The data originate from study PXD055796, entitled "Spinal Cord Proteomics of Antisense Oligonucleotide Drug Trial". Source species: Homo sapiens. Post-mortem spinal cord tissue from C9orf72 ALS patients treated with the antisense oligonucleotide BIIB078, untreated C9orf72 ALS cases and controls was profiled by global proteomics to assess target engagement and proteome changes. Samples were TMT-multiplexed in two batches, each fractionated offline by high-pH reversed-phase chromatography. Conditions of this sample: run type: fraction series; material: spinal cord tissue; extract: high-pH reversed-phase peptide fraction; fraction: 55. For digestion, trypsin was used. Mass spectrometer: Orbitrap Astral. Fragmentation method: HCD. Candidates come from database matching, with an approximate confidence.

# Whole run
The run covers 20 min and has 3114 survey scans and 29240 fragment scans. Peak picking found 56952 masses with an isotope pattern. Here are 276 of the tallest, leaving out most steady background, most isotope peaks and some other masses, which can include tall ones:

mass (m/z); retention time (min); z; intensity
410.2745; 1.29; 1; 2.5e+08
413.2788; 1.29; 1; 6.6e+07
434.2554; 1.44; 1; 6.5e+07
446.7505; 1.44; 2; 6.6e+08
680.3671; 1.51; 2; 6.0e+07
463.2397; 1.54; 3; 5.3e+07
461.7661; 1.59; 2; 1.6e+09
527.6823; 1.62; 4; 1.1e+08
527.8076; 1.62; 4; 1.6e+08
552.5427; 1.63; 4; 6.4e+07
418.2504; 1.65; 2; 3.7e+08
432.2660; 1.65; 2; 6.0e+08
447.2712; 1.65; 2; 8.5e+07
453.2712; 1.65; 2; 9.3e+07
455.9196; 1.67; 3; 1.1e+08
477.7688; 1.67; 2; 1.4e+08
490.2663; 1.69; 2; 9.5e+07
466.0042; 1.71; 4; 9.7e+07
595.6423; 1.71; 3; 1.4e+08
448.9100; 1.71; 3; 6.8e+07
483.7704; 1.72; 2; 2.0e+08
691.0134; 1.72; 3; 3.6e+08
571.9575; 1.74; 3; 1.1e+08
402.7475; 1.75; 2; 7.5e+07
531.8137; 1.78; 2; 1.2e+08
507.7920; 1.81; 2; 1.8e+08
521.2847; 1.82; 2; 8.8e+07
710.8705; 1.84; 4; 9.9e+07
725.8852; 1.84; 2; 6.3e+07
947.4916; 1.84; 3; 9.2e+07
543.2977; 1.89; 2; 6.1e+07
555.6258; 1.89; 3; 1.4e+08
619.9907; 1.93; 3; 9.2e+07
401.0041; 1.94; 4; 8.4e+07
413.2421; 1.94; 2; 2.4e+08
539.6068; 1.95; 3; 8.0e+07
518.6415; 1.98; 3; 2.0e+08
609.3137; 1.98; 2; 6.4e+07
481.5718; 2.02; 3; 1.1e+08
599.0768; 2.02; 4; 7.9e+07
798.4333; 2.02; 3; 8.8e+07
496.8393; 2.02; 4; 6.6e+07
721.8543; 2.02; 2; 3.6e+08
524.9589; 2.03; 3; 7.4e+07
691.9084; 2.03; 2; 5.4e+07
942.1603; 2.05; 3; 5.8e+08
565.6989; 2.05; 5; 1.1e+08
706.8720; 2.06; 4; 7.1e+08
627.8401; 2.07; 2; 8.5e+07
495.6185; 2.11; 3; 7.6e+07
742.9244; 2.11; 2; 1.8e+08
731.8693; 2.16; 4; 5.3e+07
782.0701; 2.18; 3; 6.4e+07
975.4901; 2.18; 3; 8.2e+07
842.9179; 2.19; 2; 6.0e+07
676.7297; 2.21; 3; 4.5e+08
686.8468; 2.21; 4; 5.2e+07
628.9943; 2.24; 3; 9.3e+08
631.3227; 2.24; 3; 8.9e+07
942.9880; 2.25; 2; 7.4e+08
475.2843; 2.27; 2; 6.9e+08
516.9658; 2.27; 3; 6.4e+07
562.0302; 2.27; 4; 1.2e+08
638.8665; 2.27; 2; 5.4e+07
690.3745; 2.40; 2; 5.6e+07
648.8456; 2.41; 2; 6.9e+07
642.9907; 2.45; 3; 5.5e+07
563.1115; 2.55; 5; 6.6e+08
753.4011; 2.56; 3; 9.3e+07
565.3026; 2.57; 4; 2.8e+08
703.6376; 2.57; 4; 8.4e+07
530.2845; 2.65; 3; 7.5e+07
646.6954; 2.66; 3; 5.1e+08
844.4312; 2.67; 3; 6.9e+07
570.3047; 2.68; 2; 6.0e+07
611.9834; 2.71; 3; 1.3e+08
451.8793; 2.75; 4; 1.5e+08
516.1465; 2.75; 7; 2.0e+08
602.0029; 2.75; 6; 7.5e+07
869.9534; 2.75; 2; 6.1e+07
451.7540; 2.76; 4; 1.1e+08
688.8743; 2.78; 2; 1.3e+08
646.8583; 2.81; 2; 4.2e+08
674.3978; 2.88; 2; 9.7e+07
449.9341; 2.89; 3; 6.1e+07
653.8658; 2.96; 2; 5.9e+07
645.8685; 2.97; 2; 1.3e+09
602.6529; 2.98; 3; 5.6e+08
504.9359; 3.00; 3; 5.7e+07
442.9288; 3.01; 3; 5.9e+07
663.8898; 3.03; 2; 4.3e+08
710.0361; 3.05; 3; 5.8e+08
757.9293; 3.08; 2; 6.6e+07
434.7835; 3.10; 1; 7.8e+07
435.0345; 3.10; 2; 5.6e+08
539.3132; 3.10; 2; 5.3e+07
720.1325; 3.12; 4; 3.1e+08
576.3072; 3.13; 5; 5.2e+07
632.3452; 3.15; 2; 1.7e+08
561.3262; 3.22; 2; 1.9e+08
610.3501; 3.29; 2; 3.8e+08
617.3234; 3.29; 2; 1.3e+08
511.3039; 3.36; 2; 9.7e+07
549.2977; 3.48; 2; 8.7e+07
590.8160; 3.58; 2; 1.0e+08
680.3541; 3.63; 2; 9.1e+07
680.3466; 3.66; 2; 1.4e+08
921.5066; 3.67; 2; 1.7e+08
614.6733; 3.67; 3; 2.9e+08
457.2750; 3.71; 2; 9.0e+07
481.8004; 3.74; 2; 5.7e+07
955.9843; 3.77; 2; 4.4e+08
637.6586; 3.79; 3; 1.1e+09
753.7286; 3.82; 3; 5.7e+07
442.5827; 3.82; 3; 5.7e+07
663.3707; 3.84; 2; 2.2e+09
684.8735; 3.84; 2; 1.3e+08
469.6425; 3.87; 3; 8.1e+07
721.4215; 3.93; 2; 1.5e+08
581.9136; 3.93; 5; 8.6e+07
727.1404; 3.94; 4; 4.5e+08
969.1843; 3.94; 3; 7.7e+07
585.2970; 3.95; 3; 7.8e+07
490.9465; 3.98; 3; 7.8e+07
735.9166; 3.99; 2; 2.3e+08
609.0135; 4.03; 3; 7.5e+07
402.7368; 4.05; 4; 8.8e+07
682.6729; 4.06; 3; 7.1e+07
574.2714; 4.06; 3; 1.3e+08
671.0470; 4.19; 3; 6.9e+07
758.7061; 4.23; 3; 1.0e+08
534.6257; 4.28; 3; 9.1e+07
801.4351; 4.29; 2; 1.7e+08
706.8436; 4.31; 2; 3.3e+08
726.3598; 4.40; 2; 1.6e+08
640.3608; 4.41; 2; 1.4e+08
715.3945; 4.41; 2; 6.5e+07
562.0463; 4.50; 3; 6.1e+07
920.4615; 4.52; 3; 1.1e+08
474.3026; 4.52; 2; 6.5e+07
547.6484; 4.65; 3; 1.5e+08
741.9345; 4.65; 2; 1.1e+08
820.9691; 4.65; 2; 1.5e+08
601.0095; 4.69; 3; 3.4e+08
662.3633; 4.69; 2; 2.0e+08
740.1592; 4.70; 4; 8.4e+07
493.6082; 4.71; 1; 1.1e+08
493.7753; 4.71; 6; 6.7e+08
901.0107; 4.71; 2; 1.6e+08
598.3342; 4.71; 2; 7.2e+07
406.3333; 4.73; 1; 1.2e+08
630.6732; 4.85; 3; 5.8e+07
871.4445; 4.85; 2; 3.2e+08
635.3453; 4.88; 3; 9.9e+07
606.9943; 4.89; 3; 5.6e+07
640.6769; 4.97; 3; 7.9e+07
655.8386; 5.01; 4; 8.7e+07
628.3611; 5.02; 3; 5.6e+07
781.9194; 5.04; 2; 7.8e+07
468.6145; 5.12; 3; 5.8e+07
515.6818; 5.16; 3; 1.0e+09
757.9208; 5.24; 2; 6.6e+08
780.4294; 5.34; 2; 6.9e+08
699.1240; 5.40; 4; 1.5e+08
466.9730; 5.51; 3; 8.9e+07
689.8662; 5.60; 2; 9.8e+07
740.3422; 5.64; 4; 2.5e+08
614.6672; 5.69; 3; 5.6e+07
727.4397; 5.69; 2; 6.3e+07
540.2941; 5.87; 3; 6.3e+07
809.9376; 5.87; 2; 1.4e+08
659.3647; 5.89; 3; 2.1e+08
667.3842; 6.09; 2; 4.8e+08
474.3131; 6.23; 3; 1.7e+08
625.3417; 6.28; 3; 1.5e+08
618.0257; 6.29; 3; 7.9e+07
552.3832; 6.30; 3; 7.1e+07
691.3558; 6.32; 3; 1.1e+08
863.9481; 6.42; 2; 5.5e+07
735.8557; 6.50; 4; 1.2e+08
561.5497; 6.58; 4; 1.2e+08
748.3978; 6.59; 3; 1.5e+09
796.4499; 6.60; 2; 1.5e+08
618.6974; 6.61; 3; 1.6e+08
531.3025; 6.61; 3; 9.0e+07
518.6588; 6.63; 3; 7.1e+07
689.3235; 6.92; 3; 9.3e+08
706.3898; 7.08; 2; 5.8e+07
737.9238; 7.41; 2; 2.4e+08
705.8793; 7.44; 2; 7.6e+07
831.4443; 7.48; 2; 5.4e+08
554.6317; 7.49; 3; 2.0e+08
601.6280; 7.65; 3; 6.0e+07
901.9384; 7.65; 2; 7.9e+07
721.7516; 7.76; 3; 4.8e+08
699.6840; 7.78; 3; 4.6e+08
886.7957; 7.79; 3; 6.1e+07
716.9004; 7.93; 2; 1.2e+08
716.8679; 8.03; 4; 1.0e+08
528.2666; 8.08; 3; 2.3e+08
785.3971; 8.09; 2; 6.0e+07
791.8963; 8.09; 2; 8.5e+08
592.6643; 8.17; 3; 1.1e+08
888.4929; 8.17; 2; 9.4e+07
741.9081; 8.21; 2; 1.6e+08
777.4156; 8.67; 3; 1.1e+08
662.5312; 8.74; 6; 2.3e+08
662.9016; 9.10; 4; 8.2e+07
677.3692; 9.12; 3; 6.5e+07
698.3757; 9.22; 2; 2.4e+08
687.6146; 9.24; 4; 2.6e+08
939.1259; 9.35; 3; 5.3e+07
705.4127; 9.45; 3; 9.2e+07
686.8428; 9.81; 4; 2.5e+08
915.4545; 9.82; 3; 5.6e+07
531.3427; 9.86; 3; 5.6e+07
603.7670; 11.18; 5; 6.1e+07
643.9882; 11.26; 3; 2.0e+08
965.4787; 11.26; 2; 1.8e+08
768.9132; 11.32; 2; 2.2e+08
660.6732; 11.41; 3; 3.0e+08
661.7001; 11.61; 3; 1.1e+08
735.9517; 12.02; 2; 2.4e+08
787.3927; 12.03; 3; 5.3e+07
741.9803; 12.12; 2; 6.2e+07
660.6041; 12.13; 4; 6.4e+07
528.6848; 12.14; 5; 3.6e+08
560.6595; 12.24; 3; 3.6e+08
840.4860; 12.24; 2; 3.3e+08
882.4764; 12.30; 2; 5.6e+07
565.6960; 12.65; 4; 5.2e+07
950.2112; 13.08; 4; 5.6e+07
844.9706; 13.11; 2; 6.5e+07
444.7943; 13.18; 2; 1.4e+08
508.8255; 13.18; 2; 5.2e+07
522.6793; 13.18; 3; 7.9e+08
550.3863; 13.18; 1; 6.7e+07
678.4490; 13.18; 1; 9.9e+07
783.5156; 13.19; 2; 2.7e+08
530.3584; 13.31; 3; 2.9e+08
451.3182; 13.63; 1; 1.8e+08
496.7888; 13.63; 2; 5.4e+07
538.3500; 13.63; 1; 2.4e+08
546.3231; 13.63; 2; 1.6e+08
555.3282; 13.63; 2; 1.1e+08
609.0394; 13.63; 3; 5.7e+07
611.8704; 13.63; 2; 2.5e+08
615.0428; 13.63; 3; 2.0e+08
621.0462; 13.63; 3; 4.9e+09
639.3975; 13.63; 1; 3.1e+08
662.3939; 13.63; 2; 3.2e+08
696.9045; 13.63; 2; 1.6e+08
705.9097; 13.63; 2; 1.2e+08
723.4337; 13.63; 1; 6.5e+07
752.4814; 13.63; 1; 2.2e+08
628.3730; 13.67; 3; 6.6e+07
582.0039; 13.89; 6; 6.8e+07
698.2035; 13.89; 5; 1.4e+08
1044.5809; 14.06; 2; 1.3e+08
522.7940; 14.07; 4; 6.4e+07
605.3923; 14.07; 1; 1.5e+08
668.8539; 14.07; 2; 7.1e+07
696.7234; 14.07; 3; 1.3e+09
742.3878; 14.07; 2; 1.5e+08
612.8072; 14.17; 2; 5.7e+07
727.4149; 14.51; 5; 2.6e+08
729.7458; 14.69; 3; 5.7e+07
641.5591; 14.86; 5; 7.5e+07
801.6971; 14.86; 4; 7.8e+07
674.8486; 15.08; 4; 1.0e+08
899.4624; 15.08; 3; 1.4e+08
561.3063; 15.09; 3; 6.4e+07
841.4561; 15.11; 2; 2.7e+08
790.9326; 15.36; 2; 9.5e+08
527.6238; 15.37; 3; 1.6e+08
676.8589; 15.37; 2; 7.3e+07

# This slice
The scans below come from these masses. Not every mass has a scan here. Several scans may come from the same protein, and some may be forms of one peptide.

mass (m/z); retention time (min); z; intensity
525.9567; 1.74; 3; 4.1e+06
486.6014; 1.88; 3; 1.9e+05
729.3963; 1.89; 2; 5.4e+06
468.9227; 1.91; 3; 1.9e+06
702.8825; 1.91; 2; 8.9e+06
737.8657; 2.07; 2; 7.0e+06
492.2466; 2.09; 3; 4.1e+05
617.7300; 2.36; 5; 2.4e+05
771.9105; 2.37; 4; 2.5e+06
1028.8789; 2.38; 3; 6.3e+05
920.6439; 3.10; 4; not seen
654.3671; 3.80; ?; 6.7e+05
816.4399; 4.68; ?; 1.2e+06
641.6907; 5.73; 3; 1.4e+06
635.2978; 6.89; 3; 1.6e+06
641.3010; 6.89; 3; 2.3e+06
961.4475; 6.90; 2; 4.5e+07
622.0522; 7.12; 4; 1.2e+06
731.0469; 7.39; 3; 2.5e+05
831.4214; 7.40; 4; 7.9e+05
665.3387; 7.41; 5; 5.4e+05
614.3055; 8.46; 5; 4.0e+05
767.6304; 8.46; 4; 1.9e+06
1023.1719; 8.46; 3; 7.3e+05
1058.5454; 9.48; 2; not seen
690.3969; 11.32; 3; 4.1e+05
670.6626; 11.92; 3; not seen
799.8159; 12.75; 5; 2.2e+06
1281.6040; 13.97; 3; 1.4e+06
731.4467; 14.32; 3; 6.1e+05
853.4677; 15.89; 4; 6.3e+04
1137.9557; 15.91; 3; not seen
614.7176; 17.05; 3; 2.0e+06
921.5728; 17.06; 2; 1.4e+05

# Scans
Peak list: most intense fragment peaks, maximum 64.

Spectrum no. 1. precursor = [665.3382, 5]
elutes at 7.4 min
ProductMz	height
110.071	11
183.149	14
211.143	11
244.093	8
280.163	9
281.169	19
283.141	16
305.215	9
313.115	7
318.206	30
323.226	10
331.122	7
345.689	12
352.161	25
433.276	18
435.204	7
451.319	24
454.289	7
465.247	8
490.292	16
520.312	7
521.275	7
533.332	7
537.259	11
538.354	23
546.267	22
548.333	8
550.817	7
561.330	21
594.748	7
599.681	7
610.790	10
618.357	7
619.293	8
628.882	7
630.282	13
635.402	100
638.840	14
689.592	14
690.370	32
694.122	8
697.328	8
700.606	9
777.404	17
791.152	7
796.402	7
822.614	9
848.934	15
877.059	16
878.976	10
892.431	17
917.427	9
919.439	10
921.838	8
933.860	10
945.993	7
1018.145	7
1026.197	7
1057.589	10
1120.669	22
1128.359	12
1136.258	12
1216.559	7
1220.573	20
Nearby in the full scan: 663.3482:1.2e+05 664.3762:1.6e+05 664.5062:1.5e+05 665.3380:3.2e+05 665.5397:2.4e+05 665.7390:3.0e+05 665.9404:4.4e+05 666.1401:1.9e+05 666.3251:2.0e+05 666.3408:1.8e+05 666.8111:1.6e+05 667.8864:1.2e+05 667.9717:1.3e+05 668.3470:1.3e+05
Best candidate: [TMTpro]-QGAESDQAEPIIC[Carbamidomethyl]SSGAEAPANSLPSK[TMTpro] (0.90)
From: Mitochondrial antiviral-signaling protein (MAVS, Q7Z434)
Fragment annotation: y1 at 451.319 | y2 at 538.354 | y3 at 635.402 | y3^2+ at 318.206 | b1 at 433.276 | b2 at 490.292 | b3 at 561.330 | b4 at 690.370 | b5 at 777.404 | b6 at 892.431 | b9 at 1220.573 | y8-17^2+ at 550.817 | a3 at 533.332 | int(PAN) at 283.141 | int(SDQ-18) at 313.115 | int(SDQ) at 331.122 | whole tag at 305.215

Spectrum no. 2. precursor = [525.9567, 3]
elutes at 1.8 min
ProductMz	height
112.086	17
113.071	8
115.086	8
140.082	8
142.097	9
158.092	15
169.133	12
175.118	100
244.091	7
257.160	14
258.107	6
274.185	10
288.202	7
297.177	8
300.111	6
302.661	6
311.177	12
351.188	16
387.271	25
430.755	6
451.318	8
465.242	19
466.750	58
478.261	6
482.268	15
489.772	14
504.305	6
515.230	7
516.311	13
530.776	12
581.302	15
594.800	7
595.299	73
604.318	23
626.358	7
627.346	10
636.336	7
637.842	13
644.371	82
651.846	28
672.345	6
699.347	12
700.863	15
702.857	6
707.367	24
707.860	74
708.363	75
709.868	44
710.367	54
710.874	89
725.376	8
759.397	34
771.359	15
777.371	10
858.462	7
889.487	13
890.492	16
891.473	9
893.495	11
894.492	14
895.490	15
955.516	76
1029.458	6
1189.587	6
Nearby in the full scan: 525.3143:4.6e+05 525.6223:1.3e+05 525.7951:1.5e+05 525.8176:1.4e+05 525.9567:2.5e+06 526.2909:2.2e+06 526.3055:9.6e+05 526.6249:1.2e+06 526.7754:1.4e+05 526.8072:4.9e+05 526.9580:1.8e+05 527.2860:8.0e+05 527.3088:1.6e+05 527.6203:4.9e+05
Best candidate: [TMTpro]-C[Carbamidomethyl]RPVN[Deamidated]QEIVR (0.99)
From: Basement membrane-specific heparan sulfate proteoglycan core protein (HSPG2, P98160)
Fragment annotation: y1 at 175.118 | y2 at 274.185 | y3 at 387.271 | y4 at 516.311 | y5 at 644.371 | y6 at 759.397 | y7 at 858.462 | y8 at 955.516 | y8^2+ at 478.261 | b1 at 465.242 | b2^2+ at 311.177 | b5^2+ at 466.750 | b6^2+ at 530.776 | b7 at 1189.587 | b7^2+ at 595.299 | b8^2+ at 651.846 | y1-17 at 158.092 | y2-17 at 257.160 | y5-18 at 626.358 | y5-17 at 627.346 | b2-17 at 604.318 | b2-17^2+ at 302.661 | b3-17^2+ at 351.188 | int(N[Deamidated]Q) at 244.091 | int(QE) at 258.107 | R-17 immonium at 112.086

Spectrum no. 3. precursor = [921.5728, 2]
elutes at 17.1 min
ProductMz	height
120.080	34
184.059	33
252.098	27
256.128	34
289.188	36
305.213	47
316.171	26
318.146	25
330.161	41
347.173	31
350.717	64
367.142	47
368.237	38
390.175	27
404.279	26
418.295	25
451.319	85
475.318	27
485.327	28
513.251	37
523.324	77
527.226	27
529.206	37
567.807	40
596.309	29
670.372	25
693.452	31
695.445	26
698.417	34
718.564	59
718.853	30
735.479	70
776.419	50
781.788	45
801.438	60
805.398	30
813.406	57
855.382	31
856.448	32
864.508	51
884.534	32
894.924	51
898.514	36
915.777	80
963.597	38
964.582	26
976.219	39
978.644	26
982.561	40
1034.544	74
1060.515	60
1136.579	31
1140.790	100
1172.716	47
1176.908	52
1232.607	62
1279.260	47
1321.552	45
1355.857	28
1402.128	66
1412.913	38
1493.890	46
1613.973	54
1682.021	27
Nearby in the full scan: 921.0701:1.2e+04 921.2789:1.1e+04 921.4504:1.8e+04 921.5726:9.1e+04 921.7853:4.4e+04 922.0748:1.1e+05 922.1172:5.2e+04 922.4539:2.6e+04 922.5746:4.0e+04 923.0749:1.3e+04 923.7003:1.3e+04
Best candidate: [TMTpro]-FALVEVIAMIK[TMTpro] (0.90)
From: Cytoplasmic FMR1-interacting protein 1 (CYFIP1, Q7L576)
Fragment annotation: y1 at 451.319 | y3 at 695.445 | y6 at 978.644 | b2 at 523.324 | b4 at 735.479 | b5 at 864.508 | b6 at 963.597 | F immonium at 120.080

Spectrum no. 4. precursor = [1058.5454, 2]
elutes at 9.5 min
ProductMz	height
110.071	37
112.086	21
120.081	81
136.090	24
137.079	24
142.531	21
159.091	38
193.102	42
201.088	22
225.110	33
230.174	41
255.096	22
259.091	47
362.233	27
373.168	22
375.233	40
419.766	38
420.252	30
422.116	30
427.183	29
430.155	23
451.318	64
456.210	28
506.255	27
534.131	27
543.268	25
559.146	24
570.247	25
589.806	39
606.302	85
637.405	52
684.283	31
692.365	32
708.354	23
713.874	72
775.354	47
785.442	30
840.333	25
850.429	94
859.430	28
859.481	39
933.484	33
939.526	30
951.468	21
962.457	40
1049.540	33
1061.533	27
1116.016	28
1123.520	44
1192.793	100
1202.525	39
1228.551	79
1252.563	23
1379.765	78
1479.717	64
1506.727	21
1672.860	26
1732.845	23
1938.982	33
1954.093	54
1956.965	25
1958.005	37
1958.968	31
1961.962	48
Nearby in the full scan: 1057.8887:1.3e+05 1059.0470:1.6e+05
Best candidate: [TMTpro]-DADMLTGDEQVWK[TMTpro] (0.99)
From: Histone-lysine N-methyltransferase SMYD3 (SMYD3, Q9H7B4)
Fragment annotation: y1 at 451.318 | y2 at 637.405 | y9 at 1379.765 | b3 at 606.302 | b5 at 850.429 | b6 at 951.468 | b8 at 1123.520 | b9 at 1252.563 | b11 at 1479.717 | p-18^2+ at 1049.540 | int(GDEQ) at 430.155 | W immonium at 159.091

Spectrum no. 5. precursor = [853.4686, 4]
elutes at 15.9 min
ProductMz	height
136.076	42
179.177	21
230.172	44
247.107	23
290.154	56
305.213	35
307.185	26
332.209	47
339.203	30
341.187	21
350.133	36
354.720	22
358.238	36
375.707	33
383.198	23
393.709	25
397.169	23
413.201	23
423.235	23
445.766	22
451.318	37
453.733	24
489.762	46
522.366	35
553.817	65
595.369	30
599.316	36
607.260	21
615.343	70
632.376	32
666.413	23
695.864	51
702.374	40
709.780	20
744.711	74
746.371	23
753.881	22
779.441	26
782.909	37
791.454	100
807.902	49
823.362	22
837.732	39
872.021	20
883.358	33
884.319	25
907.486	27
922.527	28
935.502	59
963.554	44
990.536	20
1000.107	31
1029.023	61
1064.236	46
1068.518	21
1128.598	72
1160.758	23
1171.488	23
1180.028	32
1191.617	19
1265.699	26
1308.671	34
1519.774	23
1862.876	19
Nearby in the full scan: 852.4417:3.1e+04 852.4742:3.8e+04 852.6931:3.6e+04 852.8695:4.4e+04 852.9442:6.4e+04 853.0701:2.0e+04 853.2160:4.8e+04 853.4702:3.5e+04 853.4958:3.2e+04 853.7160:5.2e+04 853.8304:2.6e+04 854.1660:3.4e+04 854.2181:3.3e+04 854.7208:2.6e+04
Best candidate: [TMTpro]-FYYQALSVAPQIGMPFNQLGTLAGSK[TMTpro] selected as M+1 (0.55); alternatively another sequence or form (0.45)
From: Nonsense-mediated mRNA decay factor SMG5 (SMG5, Q9UPR3), if the peptide is right
Fragment annotation: y1 at 451.318 | y3 at 595.369 | y4 at 666.413 | b2 at 615.343 | Y immonium at 136.076 | whole tag at 305.213

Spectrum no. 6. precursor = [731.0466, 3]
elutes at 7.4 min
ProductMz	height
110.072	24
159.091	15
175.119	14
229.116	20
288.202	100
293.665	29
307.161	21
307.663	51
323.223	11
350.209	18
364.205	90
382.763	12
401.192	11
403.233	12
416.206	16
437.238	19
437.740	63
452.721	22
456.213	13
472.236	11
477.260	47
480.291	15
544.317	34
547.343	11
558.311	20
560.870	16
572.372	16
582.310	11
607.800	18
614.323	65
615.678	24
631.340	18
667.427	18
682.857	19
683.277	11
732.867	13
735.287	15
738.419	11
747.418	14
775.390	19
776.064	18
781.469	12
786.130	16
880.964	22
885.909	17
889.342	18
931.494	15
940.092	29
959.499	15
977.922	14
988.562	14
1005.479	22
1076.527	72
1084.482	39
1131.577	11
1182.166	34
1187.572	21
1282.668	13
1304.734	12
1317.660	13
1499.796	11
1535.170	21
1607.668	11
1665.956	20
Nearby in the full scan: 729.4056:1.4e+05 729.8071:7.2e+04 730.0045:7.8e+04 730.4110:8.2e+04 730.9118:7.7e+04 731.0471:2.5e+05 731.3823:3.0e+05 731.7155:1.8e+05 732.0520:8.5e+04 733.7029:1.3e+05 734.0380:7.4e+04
Best candidate: [TMTpro]-GDHIFLQATEGSVEDIR (0.99)
From: Signal-induced proliferation-associated 1-like protein 3 (SIPA1L3, O60292)
Fragment annotation: y1 at 175.119 | y2 at 288.202 | y3 at 403.233 | y5 at 631.340 | y7 at 775.390 | y8^2+ at 452.721 | y9 at 1005.479 | y10 at 1076.527 | y12 at 1317.660 | y13^2+ at 732.867 | b2 at 477.260 | b3 at 614.323 | b3^2+ at 307.663 | b4^2+ at 364.205 | b5^2+ at 437.740 | b7^2+ at 558.311 | int(VE) at 229.116 | H immonium at 110.072

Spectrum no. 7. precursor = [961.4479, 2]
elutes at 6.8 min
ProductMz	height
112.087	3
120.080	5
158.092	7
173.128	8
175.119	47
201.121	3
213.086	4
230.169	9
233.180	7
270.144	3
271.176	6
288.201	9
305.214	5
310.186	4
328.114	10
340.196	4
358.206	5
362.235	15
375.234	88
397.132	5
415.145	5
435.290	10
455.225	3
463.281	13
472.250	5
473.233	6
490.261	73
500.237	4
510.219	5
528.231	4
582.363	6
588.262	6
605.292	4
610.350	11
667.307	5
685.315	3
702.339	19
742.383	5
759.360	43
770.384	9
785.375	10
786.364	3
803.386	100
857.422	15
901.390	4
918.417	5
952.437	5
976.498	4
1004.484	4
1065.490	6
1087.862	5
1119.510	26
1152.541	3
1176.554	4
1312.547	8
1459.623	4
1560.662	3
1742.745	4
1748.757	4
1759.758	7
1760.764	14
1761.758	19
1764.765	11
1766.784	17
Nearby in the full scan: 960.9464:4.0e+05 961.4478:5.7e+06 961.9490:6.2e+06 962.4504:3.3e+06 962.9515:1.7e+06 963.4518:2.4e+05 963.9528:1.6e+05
Best candidate: [TMTpro]-GTFC[Carbamidomethyl]SFDTPDDSIR (0.99)
From: 4-aminobutyrate aminotransferase, mitochondrial (ABAT, P80404)
Fragment annotation: y1 at 175.119 | y2 at 288.201 | y3 at 375.234 | y4 at 490.261 | y5 at 605.292 | y6 at 702.339 | y7 at 803.386 | y8 at 918.417 | y9 at 1065.490 | y11 at 1312.547 | y12 at 1459.623 | y13 at 1560.662 | b1 at 362.235 | b2 at 463.281 | b3 at 610.350 | b4 at 770.384 | b5 at 857.422 | b6 at 1004.484 | b7 at 1119.510 | y1-17 at 158.092 | y2-17 at 271.176 | y3-17 at 358.206 | y4-18 at 472.250 | y4-17 at 473.233 | y5-17 at 588.262 | y6-17 at 685.315 | y7-18 at 785.375 | y7-17 at 786.364 | y8-17 at 901.390 | a2 at 435.290 | a3 at 582.363 | a4 at 742.383 | p-18^2+ at 952.437 | int(SI-28) at 173.128 | int(SI) at 201.121 | int(PD) at 213.086 | int(PDD) at 328.114 | int(PDDS) at 415.145 | int(PDDSI) at 528.231 | R-17 immonium at 112.087 | F immonium at 120.080 | whole tag at 305.214

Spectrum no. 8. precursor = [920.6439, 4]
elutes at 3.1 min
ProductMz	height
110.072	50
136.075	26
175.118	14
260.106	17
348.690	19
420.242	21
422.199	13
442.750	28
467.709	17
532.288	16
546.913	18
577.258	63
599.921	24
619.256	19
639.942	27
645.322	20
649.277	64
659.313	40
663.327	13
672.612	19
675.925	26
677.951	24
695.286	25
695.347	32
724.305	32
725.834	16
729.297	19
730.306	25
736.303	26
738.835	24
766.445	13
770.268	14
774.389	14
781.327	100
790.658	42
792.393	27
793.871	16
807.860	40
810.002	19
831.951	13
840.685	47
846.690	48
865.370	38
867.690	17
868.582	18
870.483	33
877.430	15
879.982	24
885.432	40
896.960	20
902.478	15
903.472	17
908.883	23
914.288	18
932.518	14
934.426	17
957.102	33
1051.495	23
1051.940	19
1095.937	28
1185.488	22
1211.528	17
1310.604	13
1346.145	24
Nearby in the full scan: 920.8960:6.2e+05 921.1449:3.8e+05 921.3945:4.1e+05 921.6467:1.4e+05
Best candidate: [TMTpro]-DRPC[Carbamidomethyl]QNGGQC[Carbamidomethyl]HDSESSSYVC[Carbamidomethyl]VC[Carbamidomethyl]PAGFTGSR (0.90)
From: Basement membrane-specific heparan sulfate proteoglycan core protein (HSPG2, P98160)
Fragment annotation: y1 at 175.118 | y7 at 695.347 | y8 at 792.393 | y10 at 1051.495 | y11 at 1211.528 | y12 at 1310.604 | b1 at 420.242 | b9^2+ at 659.313 | b11^2+ at 807.860 | b12^2+ at 865.370 | b12^3+ at 577.258 | b13^2+ at 908.883 | b14^3+ at 649.277 | b17^3+ at 736.303 | b18^2+ at 1185.488 | b18^3+ at 790.658 | y8-18 at 774.389 | y9-18 at 934.426 | y9-18^2+ at 467.709 | b16-17^2+ at 1051.940 | H immonium at 110.072 | Y immonium at 136.075

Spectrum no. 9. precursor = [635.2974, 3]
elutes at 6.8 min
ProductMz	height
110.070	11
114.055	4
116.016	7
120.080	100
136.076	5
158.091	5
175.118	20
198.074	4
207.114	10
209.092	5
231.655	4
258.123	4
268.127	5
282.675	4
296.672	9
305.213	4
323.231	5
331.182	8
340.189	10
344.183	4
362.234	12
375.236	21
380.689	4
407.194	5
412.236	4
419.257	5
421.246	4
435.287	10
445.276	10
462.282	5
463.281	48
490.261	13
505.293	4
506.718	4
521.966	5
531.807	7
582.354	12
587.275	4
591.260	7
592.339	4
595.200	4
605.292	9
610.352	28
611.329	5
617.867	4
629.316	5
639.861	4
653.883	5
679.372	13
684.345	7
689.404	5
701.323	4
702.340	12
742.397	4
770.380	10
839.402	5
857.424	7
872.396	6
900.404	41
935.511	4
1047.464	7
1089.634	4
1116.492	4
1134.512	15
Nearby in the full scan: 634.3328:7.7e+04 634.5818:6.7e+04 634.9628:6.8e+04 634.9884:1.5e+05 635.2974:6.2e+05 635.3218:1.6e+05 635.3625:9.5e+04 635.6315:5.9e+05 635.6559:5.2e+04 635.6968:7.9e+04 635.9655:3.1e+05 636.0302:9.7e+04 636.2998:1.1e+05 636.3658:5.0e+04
Compared with scan 7, the neutral mass is about 18.01 Da lighter. The peaks in common include scan 7's b3, b4, b5, y1, y3, y4, y5 and y6. Moved by the same mass: that scan's y8 to 900.404, y9 to 1047.464.
Best candidate: [TMTpro]-GTFC[Carbamidomethyl]SFDT[Dehydrated]PDDSIR (0.55); alternatively [TMTpro]-GTFC[Carbamidomethyl]SFD[Dehydrated]TPDDSIR (0.35)
Positional isomers that this scan does not fully resolve.
From: 4-aminobutyrate aminotransferase, mitochondrial (ABAT, P80404)
Fragment annotation for the first candidate: y1 at 175.118 | y3 at 375.236 | y4 at 490.261 | y5 at 605.292 | y6 at 702.340 | y8 at 900.404 | y9 at 1047.464 | y10 at 1134.512 | b1 at 362.234 | b2 at 463.281 | b3 at 610.352 | b4 at 770.380 | b5 at 857.424 | y1-17 at 158.091 | y5-18 at 587.275 | y10-18 at 1116.492 | b2-18 at 445.276 | b3-18 at 592.339 | b5-18 at 839.402 | a2 at 435.287 | a3 at 582.354 | F immonium at 120.080 | whole tag at 305.213

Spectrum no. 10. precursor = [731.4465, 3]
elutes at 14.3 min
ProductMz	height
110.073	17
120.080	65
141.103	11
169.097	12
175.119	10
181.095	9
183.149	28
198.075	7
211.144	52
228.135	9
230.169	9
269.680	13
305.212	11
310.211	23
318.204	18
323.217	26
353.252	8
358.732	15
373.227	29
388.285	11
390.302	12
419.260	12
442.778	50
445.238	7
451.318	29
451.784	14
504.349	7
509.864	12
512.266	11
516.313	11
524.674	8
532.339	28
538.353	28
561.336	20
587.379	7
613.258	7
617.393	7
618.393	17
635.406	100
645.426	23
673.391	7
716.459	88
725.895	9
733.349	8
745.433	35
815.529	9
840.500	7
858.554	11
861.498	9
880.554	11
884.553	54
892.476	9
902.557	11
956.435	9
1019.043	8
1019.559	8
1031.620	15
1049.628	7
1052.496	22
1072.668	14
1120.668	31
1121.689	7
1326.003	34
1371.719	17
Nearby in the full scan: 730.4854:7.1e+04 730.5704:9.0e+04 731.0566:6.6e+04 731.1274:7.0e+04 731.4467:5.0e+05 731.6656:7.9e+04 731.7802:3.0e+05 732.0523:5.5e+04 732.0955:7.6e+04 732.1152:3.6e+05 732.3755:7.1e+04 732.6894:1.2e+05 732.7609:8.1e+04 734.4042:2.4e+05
Best candidate: [TMTpro]-NILAVSFAPLVQPSK[TMTpro] (0.99)
From: Protein-L-isoaspartate O-methyltransferase domain-containing protein 1 (PCMTD1, Q96MG8)
Fragment annotation: y1 at 451.318 | y2 at 538.353 | y2^2+ at 269.680 | y3 at 635.406 | y3^2+ at 318.204 | y7 at 1072.668 | b1 at 419.260 | b2 at 532.339 | b3 at 645.426 | b4 at 716.459 | b5 at 815.529 | b6 at 902.557 | b7 at 1049.628 | b8 at 1120.668 | y3-18 at 617.393 | y4-18^2+ at 373.227 | b6-18 at 884.553 | b7-18 at 1031.620 | a2 at 504.349 | int(AP-28) at 141.103 | int(AP) at 169.097 | int(PL-28) at 183.149 | int(PL) at 211.144 | int(VQ) at 228.135 | int(PLV) at 310.211 | F immonium at 120.080 | whole tag at 305.212

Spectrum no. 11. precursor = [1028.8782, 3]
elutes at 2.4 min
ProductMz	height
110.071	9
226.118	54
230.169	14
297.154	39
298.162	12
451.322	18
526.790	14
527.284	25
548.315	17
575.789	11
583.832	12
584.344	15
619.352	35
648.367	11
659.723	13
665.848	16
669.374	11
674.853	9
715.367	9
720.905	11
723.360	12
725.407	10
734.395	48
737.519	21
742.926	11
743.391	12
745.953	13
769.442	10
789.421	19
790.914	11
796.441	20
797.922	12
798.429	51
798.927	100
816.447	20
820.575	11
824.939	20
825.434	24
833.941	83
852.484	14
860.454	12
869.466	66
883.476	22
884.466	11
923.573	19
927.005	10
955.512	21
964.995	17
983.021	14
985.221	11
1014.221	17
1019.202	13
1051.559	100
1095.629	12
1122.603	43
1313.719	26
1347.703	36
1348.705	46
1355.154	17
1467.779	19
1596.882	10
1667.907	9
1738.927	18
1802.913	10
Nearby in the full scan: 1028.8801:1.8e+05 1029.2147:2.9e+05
Best candidate: [TMTpro]-K[TMTpro]GEGDAATEQAAPQAPASSEEK[TMTpro] (0.99)
From: Neuromodulin (GAP43, P17677)
Fragment annotation: y1 at 451.322 | y4 at 796.441 | y5 at 883.476 | y7 at 1051.559 | y8 at 1122.603 | y10 at 1347.703 | b1 at 737.519 | b3 at 923.573 | b5 at 1095.629 | b5^2+ at 548.315 | b6^2+ at 583.832 | b7^2+ at 619.352 | b9 at 1467.779 | b9^2+ at 734.395 | b10^2+ at 798.429 | b11^2+ at 833.941 | b12^2+ at 869.466 | y10-17^2+ at 665.848 | b9-18^2+ at 725.407 | b10-18^2+ at 789.421 | b11-18^2+ at 824.939 | b11-17^2+ at 825.434 | b12-18^2+ at 860.454 | int(PQ) at 226.118 | int(APQ) at 297.154 | y10 iso1 at 1348.705

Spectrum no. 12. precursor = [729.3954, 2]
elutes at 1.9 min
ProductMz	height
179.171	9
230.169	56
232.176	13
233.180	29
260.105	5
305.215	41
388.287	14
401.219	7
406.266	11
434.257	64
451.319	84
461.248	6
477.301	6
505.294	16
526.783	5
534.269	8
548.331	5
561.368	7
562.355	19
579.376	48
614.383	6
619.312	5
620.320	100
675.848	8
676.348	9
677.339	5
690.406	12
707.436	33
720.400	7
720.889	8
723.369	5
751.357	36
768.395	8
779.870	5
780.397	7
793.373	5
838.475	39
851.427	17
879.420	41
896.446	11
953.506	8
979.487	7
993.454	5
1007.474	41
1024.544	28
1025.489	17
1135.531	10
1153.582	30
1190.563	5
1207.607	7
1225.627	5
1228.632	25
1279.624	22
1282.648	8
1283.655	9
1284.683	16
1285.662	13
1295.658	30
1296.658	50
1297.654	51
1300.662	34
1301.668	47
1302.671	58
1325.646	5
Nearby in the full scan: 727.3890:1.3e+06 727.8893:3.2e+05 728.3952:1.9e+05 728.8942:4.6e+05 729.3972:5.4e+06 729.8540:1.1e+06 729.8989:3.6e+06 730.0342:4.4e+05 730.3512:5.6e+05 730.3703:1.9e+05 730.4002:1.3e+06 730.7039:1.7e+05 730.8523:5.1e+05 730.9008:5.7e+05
Best candidate: [TMTpro]-EADMQQK[TMTpro] (0.99)
From: Cytoplasmic dynein 1 intermediate chain 1 (DYNC1I1, O14576)
Fragment annotation: y1 at 451.319 | y2 at 579.376 | y3 at 707.436 | y4 at 838.475 | y5 at 953.506 | y6 at 1024.544 | b1 at 434.257 | b2 at 505.294 | b3 at 620.320 | b4 at 751.357 | b5 at 879.420 | b6 at 1007.474 | y2-18 at 561.368 | y2-17 at 562.355 | y3-17 at 690.406 | a1 at 406.266 | a2 at 477.301 | a4 at 723.369 | a5 at 851.427 | a6 at 979.487 | p-18^2+ at 720.400 | p-17^2+ at 720.889 | int(MQ) at 260.105 | whole tag at 305.215

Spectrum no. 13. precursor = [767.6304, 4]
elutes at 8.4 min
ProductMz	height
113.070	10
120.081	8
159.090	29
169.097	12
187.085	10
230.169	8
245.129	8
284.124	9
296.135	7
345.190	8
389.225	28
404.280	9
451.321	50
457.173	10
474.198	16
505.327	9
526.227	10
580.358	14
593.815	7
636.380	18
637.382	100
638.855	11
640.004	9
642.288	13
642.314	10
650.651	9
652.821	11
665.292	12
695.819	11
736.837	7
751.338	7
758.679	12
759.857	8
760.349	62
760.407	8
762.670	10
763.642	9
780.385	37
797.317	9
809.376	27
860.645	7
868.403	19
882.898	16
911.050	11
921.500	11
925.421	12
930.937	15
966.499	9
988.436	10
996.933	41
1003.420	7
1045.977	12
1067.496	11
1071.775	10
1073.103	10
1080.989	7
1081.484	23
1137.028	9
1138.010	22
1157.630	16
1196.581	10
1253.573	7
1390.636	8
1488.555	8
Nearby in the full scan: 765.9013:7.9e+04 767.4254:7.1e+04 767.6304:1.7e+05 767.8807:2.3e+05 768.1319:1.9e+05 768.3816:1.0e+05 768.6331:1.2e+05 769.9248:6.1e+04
Best candidate: [TMTpro]-TVC[Carbamidomethyl]DWETGHEPFNDPALR[Deamidated]GEK[TMTpro] (0.98)
From: Cytoplasmic FMR1-interacting protein 1 (CYFIP1, Q7L576)
Fragment annotation: y1 at 451.321 | y2 at 580.358 | y3 at 637.382 | b2 at 505.327 | b4 at 780.385 | b8 at 1253.573 | b9 at 1390.636 | b9^2+ at 695.819 | b10^2+ at 760.349 | b14^2+ at 996.933 | b16^2+ at 1080.989 | y4-17^2+ at 389.225 | b10-18^2+ at 751.338 | b14-17^2+ at 988.436 | int(PA) at 169.097 | int(PF) at 245.129 | int(DPA) at 284.124 | int(TGH) at 296.135 | int(WETG) at 474.198 | int(PFNDPA) at 642.288 | F immonium at 120.081 | W immonium at 159.090

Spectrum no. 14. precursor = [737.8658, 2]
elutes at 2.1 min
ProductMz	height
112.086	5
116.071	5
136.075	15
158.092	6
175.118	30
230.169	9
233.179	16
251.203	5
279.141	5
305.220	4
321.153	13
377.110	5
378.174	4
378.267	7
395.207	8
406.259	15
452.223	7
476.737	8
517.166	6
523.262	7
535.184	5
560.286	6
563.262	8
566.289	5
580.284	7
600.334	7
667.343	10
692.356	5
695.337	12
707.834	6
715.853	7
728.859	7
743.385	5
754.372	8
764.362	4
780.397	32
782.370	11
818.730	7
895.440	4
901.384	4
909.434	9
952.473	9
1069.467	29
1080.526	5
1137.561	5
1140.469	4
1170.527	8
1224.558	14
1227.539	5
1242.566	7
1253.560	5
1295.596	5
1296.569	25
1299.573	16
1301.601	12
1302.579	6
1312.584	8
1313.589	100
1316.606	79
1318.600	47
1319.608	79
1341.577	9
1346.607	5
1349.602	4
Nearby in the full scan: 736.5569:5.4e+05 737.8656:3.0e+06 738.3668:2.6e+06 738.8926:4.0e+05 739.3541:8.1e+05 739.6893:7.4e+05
Best candidate: [TMTpro]-TC[Carbamidomethyl]ESLGAGGYR (0.99)
From: Basement membrane-specific heparan sulfate proteoglycan core protein (HSPG2, P98160)
Fragment annotation: y1 at 175.118 | y3 at 395.207 | y4 at 452.223 | y5 at 523.262 | y6 at 580.284 | y8 at 780.397 | y9 at 909.434 | y10 at 1069.467 | b1 at 406.259 | b2 at 566.289 | b3 at 695.337 | b4 at 782.370 | b5 at 895.440 | b6 at 952.473 | b8 at 1080.526 | b9 at 1137.561 | y1-17 at 158.092 | y2-17 at 321.153 | y3-17 at 378.174 | y6-17 at 563.262 | b4-18 at 764.362 | a1 at 378.267 | a3 at 667.343 | a4 at 754.372 | p-18^2+ at 728.859 | int(C[Carbamidomethyl]ES) at 377.110 | R-17 immonium at 112.086 | Y immonium at 136.075

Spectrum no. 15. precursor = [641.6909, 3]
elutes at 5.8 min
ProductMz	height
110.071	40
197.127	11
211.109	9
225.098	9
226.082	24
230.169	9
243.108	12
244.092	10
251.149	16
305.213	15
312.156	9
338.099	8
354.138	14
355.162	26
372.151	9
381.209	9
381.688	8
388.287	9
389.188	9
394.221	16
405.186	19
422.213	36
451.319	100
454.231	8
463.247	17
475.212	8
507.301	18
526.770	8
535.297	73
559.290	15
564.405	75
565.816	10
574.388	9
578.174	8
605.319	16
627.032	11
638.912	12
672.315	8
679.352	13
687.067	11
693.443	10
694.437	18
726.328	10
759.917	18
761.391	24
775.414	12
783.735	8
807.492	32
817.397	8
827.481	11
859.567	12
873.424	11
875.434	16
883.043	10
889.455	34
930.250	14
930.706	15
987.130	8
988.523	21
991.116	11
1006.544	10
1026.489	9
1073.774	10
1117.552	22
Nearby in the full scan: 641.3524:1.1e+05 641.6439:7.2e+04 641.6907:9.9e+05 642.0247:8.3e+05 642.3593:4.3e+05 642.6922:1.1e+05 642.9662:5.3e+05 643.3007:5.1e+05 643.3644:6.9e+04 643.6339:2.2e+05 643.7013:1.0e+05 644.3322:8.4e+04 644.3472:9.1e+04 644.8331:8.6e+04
Best candidate: NGLHLPEQVQNEIK[TMTpro] (0.99)
From: Neurolysin, mitochondrial (NLN, Q9BYT8)
Fragment annotation: y1 at 451.319 | y2 at 564.405 | y3 at 693.443 | y4 at 807.492 | b4 at 422.213 | b5 at 535.297 | b7 at 761.391 | b8 at 889.455 | b9 at 988.523 | b4-17 at 405.186 | a4 at 394.221 | a5 at 507.301 | int(NE-18) at 226.082 | int(QN) at 243.108 | int(NE) at 244.092 | int(LH) at 251.149 | int(QNE-18) at 354.138 | int(PEQ) at 355.162 | int(QNE) at 372.151 | int(PEQV) at 454.231 | H immonium at 110.071 | whole tag at 305.213

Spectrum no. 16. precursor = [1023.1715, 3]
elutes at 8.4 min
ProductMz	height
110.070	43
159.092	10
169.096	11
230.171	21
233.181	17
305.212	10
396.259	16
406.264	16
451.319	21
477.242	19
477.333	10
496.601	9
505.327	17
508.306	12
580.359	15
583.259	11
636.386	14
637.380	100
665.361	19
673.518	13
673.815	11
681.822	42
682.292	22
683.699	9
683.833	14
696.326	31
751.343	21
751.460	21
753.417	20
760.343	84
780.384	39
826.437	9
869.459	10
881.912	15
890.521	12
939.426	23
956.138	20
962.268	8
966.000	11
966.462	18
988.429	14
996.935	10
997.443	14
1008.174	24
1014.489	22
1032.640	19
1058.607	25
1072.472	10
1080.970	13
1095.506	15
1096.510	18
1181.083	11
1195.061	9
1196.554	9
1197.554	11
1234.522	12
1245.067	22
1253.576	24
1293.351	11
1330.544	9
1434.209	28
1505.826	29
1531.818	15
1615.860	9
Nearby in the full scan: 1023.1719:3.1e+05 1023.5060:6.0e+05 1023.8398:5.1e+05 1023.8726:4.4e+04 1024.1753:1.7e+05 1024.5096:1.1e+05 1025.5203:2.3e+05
Same neutral mass as scan 13, in a different charge state and at about the same time. Shared peaks include that scan's b4, b8, b10^2+, b14^2+, b16^2+, y1, y2 and y3.
Best candidate: [TMTpro]-TVC[Carbamidomethyl]DWETGHEPFNDPALR[Deamidated]GEK[TMTpro] (0.90)
From: Cytoplasmic FMR1-interacting protein 1 (CYFIP1, Q7L576)
Fragment annotation: y1 at 451.319 | y2 at 580.359 | y3 at 637.380 | b1 at 406.264 | b2 at 505.327 | b3 at 665.361 | b4 at 780.384 | b5 at 966.462 | b6 at 1095.506 | b7 at 1196.554 | b8 at 1253.576 | b10^2+ at 760.343 | b13^2+ at 939.426 | b14^2+ at 996.935 | b16^2+ at 1080.970 | y5-17 at 890.521 | y7-17 at 1058.607 | y11-17 at 1531.818 | b10-18^2+ at 751.343 | b14-17^2+ at 988.429 | b16-17^2+ at 1072.472 | a2 at 477.333 | int(PA) at 169.096 | H immonium at 110.070 | W immonium at 159.092 | whole tag at 305.212 | b14^2+ iso1 at 997.443 | b6 iso1 at 1096.510 | b7 iso1 at 1197.554

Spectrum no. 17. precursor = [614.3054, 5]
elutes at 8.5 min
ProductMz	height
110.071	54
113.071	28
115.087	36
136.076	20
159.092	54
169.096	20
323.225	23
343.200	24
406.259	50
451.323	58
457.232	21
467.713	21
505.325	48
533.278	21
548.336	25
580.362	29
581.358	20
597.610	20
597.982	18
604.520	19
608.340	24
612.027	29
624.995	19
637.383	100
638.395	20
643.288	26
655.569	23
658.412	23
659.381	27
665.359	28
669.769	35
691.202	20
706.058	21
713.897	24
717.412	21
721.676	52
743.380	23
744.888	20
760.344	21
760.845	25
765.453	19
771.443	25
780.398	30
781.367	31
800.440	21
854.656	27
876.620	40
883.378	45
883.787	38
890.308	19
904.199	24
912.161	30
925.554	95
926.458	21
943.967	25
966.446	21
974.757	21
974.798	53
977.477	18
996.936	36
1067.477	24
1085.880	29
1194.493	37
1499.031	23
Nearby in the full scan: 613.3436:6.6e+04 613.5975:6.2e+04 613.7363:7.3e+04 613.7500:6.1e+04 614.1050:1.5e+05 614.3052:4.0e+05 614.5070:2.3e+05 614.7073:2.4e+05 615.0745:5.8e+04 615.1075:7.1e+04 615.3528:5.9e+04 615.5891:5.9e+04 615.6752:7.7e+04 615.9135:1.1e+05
The same neutral mass as scan 13, in a different charge state and at about the same time. A modification may sit on another residue here, which would move the fragments between the two sites. The peaks in common include scan 13's b2, b4, b10^2+, y1, y2 and y3.
Best candidate: [TMTpro]-TVC[Carbamidomethyl]DWETGHEPFN[Deamidated]DPALRGEK[TMTpro] (0.70); alternatively [TMTpro]-TVC[Carbamidomethyl]DWETGHEPFNDPALRGEK[TMTpro] selected as M+1 (0.15); alternatively another sequence or form (0.15)
The 1 Da shift has two readings: isotope or deamidation.
From: Cytoplasmic FMR1-interacting protein 1 (CYFIP1, Q7L576)
Fragment annotation for the first candidate: y1 at 451.323 | y2 at 580.362 | y3 at 637.383 | b1 at 406.259 | b2 at 505.325 | b3 at 665.359 | b4 at 780.398 | b10^2+ at 760.344 | H immonium at 110.071 | W immonium at 159.092 | b10^2+ iso1 at 760.845

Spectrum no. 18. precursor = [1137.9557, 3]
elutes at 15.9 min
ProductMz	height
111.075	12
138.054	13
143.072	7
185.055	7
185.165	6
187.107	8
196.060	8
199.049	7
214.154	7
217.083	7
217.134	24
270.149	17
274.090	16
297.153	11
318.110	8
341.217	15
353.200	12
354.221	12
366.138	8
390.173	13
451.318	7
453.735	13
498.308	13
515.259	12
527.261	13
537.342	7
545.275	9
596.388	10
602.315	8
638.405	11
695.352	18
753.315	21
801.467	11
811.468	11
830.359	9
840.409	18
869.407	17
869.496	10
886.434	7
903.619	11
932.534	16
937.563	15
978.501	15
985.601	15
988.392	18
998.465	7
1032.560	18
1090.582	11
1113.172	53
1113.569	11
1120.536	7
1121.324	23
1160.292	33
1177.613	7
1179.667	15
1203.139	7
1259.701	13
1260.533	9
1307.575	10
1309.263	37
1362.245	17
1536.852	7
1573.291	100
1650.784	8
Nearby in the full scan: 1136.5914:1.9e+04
Best candidate: [TMTpro]-FYYQALSVAPQIGMPFNQLGTLAGSK[TMTpro] selected as M+2 (0.60); alternatively another sequence or form (0.40)
From: Nonsense-mediated mRNA decay factor SMG5 (SMG5, Q9UPR3), if the peptide is right
Fragment annotation: y1 at 451.318 | y7 at 937.563 | y12 at 1536.852 | b6 at 1090.582 | b7 at 1177.613

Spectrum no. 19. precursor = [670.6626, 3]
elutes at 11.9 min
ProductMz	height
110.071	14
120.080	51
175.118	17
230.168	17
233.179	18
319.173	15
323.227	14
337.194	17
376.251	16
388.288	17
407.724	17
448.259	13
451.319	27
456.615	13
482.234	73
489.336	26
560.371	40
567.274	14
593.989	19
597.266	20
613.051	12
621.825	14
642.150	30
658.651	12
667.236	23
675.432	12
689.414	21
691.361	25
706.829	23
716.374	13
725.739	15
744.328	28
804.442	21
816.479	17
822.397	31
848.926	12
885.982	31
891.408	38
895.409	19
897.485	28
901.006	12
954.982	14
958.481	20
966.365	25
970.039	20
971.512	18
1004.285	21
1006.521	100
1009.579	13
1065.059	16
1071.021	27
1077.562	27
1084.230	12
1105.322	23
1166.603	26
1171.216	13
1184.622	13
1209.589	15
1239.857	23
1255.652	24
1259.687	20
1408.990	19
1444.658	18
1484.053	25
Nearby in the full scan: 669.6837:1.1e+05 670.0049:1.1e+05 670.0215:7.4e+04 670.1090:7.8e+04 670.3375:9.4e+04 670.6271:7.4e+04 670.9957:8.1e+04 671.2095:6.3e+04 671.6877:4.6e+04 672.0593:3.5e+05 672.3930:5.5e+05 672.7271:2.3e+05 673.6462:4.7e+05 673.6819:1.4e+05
Best candidate: [TMTpro]-ALAEDSDIFFDYSGR (0.99)
From: Cytoplasmic dynein 1 intermediate chain 1 (DYNC1I1, O14576)
Fragment annotation: y1 at 175.118 | y3 at 319.173 | y4 at 482.234 | y5 at 597.266 | y6 at 744.328 | y7 at 891.408 | b1 at 376.251 | b2 at 489.336 | b3 at 560.371 | b4 at 689.414 | b5 at 804.442 | F immonium at 120.080

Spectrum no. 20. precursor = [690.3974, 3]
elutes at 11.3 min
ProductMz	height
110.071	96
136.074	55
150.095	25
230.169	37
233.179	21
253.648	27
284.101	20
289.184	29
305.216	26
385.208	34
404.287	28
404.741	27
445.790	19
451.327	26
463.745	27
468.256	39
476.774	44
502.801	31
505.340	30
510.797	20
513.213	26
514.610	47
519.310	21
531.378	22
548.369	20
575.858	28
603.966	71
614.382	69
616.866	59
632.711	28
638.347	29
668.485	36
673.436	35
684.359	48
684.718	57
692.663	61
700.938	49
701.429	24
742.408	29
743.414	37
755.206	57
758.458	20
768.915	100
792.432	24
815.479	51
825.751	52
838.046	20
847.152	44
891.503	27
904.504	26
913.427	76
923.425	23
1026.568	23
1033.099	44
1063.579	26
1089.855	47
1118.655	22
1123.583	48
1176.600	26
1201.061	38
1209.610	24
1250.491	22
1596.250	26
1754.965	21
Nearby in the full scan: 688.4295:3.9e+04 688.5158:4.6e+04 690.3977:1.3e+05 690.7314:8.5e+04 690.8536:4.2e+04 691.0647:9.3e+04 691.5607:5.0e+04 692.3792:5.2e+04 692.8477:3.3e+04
Best candidate: [TMTpro]-PLWNHLLNYYK[TMTpro] (0.70); alternatively another sequence or form (0.30)
From: Regulator of nonsense transcripts 1 (UPF1, Q92900), if the peptide is right
Fragment annotation: y1 at 451.327 | y2 at 614.382 | y4 at 891.503 | y5^2+ at 502.801 | b3 at 701.429 | b4 at 815.479 | b5^2+ at 476.774 | b5-17^2+ at 468.256 | a3 at 673.436 | p-17^3+ at 684.718 | H immonium at 110.071 | Y immonium at 136.074 | whole tag at 305.216

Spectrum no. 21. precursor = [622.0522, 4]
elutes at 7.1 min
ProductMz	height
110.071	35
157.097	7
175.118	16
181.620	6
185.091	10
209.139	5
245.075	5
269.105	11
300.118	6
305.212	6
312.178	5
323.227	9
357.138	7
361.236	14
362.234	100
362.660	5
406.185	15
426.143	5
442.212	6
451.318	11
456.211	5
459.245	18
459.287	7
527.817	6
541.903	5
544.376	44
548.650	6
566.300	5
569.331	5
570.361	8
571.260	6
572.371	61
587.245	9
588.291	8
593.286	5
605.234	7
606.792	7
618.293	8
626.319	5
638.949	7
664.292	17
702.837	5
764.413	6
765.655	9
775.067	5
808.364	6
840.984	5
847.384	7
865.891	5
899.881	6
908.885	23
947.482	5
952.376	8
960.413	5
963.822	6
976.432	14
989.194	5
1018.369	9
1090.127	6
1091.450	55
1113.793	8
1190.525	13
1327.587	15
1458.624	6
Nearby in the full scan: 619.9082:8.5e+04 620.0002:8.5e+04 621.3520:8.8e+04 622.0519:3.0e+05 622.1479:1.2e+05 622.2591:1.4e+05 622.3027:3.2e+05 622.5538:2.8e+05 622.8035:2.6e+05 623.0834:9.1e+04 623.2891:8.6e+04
Best candidate: [TMTpro]-GPLPSN[Deamidated]GVMHVDEC[Carbamidomethyl]VEFHR (0.90)
From: Cytoplasmic FMR1-interacting protein 1 (CYFIP1, Q7L576)
Fragment annotation: y1 at 175.118 | y2 at 312.178 | y3 at 459.245 | y4 at 588.291 | y6 at 847.384 | y7 at 976.432 | y8 at 1091.450 | y9 at 1190.525 | y10 at 1327.587 | y10^2+ at 664.292 | y11 at 1458.624 | y15^2+ at 908.885 | b1 at 362.234 | b2 at 459.287 | b3 at 572.371 | y3-17 at 442.212 | y4-17 at 571.260 | y9-17^2+ at 587.245 | y15-18^2+ at 899.881 | a3 at 544.376 | int(GV) at 157.097 | int(PS) at 185.091 | int(DE) at 245.075 | int(MH) at 269.105 | int(PSN[Deamidated]) at 300.118 | int(PSN[Deamidated]G) at 357.138 | int(PSN[Deamidated]GV) at 456.211 | H immonium at 110.071 | whole tag at 305.212

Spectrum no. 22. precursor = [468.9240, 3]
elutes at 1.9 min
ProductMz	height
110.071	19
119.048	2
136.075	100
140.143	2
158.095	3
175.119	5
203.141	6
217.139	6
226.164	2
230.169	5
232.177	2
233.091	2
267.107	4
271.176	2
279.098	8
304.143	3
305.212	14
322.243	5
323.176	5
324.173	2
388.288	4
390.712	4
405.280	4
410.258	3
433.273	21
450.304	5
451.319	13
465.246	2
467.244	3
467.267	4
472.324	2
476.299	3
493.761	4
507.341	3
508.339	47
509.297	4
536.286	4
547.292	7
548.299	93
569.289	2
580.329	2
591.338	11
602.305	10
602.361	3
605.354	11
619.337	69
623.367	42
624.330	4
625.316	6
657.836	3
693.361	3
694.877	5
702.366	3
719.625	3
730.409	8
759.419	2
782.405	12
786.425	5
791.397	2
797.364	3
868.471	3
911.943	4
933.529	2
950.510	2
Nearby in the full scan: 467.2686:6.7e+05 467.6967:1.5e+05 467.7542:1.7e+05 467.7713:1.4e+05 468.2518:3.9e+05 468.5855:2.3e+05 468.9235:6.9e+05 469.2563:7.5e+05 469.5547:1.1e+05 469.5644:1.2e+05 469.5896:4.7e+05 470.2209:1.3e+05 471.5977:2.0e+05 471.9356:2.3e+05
Best candidate: [TMTpro]-QDAYDGK[TMTpro] (0.99)
From: a variant or close relative of HLA class I histocompatibility antigen, B alpha chain (HLA-B, P01889)
Fragment annotation: y1 at 451.319 | y1^2+ at 226.164 | y2 at 508.339 | y3 at 623.367 | y4 at 786.425 | b1 at 433.273 | b2 at 548.299 | b3 at 619.337 | b4 at 782.405 | y3-18 at 605.354 | b3-17 at 602.305 | a1 at 405.280 | a3 at 591.338 | int(YD) at 279.098 | Y immonium at 136.075 | whole tag at 305.212

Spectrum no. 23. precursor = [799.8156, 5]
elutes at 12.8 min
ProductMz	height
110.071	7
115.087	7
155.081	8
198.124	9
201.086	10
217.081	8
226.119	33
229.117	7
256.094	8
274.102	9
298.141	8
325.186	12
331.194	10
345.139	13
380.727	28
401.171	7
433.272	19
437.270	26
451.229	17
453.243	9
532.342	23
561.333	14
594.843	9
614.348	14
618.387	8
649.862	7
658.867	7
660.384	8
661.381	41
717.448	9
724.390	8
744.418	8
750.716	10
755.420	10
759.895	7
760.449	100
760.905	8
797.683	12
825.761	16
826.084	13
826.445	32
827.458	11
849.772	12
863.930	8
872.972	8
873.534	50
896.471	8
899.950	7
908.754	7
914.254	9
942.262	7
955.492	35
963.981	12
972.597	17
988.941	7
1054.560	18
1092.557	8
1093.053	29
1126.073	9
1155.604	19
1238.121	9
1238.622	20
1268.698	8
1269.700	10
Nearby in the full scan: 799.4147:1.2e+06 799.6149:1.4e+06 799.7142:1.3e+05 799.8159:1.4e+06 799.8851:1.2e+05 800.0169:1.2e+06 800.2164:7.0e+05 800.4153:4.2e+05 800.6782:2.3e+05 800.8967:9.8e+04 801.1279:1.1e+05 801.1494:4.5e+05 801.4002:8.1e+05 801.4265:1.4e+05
Best candidate: [TMTpro]-QVEVIVDTGAMAPGAPQVQAEEAELTVEAGHTATLR selected as M+2 (0.90)
From: Basement membrane-specific heparan sulfate proteoglycan core protein (HSPG2, P98160)
Fragment annotation: y5 at 561.333 | y7 at 755.420 | y8 at 826.445 | y9 at 955.492 | y10 at 1054.560 | y11 at 1155.604 | y12 at 1268.698 | y16^2+ at 863.930 | y21^3+ at 750.716 | y24^2+ at 1238.121 | b1 at 433.272 | b2 at 532.342 | b3 at 661.381 | b4 at 760.449 | b5 at 873.534 | b6 at 972.597 | int(PG) at 155.081 | int(PQ-28) at 198.124 | int(AE) at 201.086 | int(DT) at 217.081 | int(PQ) at 226.119 | int(VE) at 229.117 | int(DTG-18) at 256.094 | int(DTG) at 274.102 | int(PQV) at 325.186 | int(DTGA) at 345.139 | int(PGAPQ) at 451.229 | int(PQVQ) at 453.243 | H immonium at 110.071 | y24^2+ iso1 at 1238.622 | y12 iso1 at 1269.700

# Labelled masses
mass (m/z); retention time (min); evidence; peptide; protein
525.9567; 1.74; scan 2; [TMTpro]-C[Carbamidomethyl]RPVN[Deamidated]QEIVR; HSPG2
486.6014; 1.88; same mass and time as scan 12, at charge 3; [TMTpro]-EADMQQK[TMTpro]; DYNC1I1
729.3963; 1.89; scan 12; [TMTpro]-EADMQQK[TMTpro]; DYNC1I1
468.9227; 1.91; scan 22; [TMTpro]-QDAYDGK[TMTpro]; a variant or close relative of HLA-B
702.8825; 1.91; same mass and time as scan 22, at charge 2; [TMTpro]-QDAYDGK[TMTpro]; a variant or close relative of HLA-B
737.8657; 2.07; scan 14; [TMTpro]-TC[Carbamidomethyl]ESLGAGGYR; HSPG2
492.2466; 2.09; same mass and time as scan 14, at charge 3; [TMTpro]-TC[Carbamidomethyl]ESLGAGGYR; HSPG2
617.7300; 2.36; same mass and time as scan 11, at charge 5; [TMTpro]-K[TMTpro]GEGDAATEQAAPQAPASSEEK[TMTpro]; GAP43
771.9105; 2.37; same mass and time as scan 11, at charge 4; [TMTpro]-K[TMTpro]GEGDAATEQAAPQAPASSEEK[TMTpro]; GAP43
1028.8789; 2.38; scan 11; [TMTpro]-K[TMTpro]GEGDAATEQAAPQAPASSEEK[TMTpro]; GAP43
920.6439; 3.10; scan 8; [TMTpro]-DRPC[Carbamidomethyl]QNGGQC[Carbamidomethyl]HDSESSSYVC[Carbamidomethyl]VC[Carbamidomethyl]PAGFTGSR; HSPG2
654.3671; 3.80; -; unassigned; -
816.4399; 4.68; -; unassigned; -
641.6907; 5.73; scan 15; NGLHLPEQVQNEIK[TMTpro]; NLN
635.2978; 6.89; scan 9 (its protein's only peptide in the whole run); [TMTpro]-GTFC[Carbamidomethyl]SFDT[Dehydrated]PDDSIR (site uncertain); ABAT (rests on one peptide)
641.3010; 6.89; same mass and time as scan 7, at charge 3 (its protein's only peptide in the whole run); [TMTpro]-GTFC[Carbamidomethyl]SFDTPDDSIR; ABAT (rests on one peptide)
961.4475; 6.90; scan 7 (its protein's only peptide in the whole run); [TMTpro]-GTFC[Carbamidomethyl]SFDTPDDSIR; ABAT (rests on one peptide)
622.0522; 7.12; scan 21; [TMTpro]-GPLPSN[Deamidated]GVMHVDEC[Carbamidomethyl]VEFHR; CYFIP1
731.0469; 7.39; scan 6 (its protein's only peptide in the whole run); [TMTpro]-GDHIFLQATEGSVEDIR; SIPA1L3 (rests on one peptide)
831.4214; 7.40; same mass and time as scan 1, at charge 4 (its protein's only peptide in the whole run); [TMTpro]-QGAESDQAEPIIC[Carbamidomethyl]SSGAEAPANSLPSK[TMTpro]; MAVS (rests on one peptide)
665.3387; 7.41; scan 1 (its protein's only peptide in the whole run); [TMTpro]-QGAESDQAEPIIC[Carbamidomethyl]SSGAEAPANSLPSK[TMTpro]; MAVS (rests on one peptide)
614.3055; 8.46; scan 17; [TMTpro]-TVC[Carbamidomethyl]DWETGHEPFN[Deamidated]DPALRGEK[TMTpro] (uncertain); CYFIP1
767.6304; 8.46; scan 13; [TMTpro]-TVC[Carbamidomethyl]DWETGHEPFNDPALR[Deamidated]GEK[TMTpro]; CYFIP1
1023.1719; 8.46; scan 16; [TMTpro]-TVC[Carbamidomethyl]DWETGHEPFNDPALR[Deamidated]GEK[TMTpro]; CYFIP1
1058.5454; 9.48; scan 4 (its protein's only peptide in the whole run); [TMTpro]-DADMLTGDEQVWK[TMTpro]; SMYD3 (rests on one peptide)
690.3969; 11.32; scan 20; [TMTpro]-PLWNHLLNYYK[TMTpro] (uncertain); UPF1, if the peptide is right
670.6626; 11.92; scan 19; [TMTpro]-ALAEDSDIFFDYSGR; DYNC1I1
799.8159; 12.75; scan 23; [TMTpro]-QVEVIVDTGAMAPGAPQVQAEEAELTVEAGHTATLR selected as M+2; HSPG2
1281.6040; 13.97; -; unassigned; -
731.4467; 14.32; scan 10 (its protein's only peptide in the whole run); [TMTpro]-NILAVSFAPLVQPSK[TMTpro]; PCMTD1 (rests on one peptide)
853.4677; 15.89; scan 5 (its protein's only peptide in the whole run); [TMTpro]-FYYQALSVAPQIGMPFNQLGTLAGSK[TMTpro] selected as M+1 (uncertain); SMG5, if the peptide is right (rests on one peptide)
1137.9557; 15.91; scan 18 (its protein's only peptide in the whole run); [TMTpro]-FYYQALSVAPQIGMPFNQLGTLAGSK[TMTpro] selected as M+2 (uncertain); SMG5, if the peptide is right (rests on one peptide)
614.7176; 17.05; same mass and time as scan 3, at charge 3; [TMTpro]-FALVEVIAMIK[TMTpro]; CYFIP1
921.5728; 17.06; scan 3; [TMTpro]-FALVEVIAMIK[TMTpro]; CYFIP1

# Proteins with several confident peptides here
- Scans 2, 8, 14 and 23: 4 peptides of Basement membrane-specific heparan sulfate proteoglycan core protein (HSPG2, P98160). These scans cover residues 869-878, 1627-1637, 3197-3232 and 3850-3879 of its 4391 residues.
- Scans 3, 13, 16, 17 and 21: 3 peptides of Cytoplasmic FMR1-interacting protein 1 (CYFIP1, Q7L576). These scans cover residues 449-459, 517-537 and 1111-1129 of its 1253 residues.
- Scans 12 and 19: 2 peptides of Cytoplasmic dynein 1 intermediate chain 1 (DYNC1I1, O14576). These scans cover residues 36-42 and 244-258 of its 645 residues.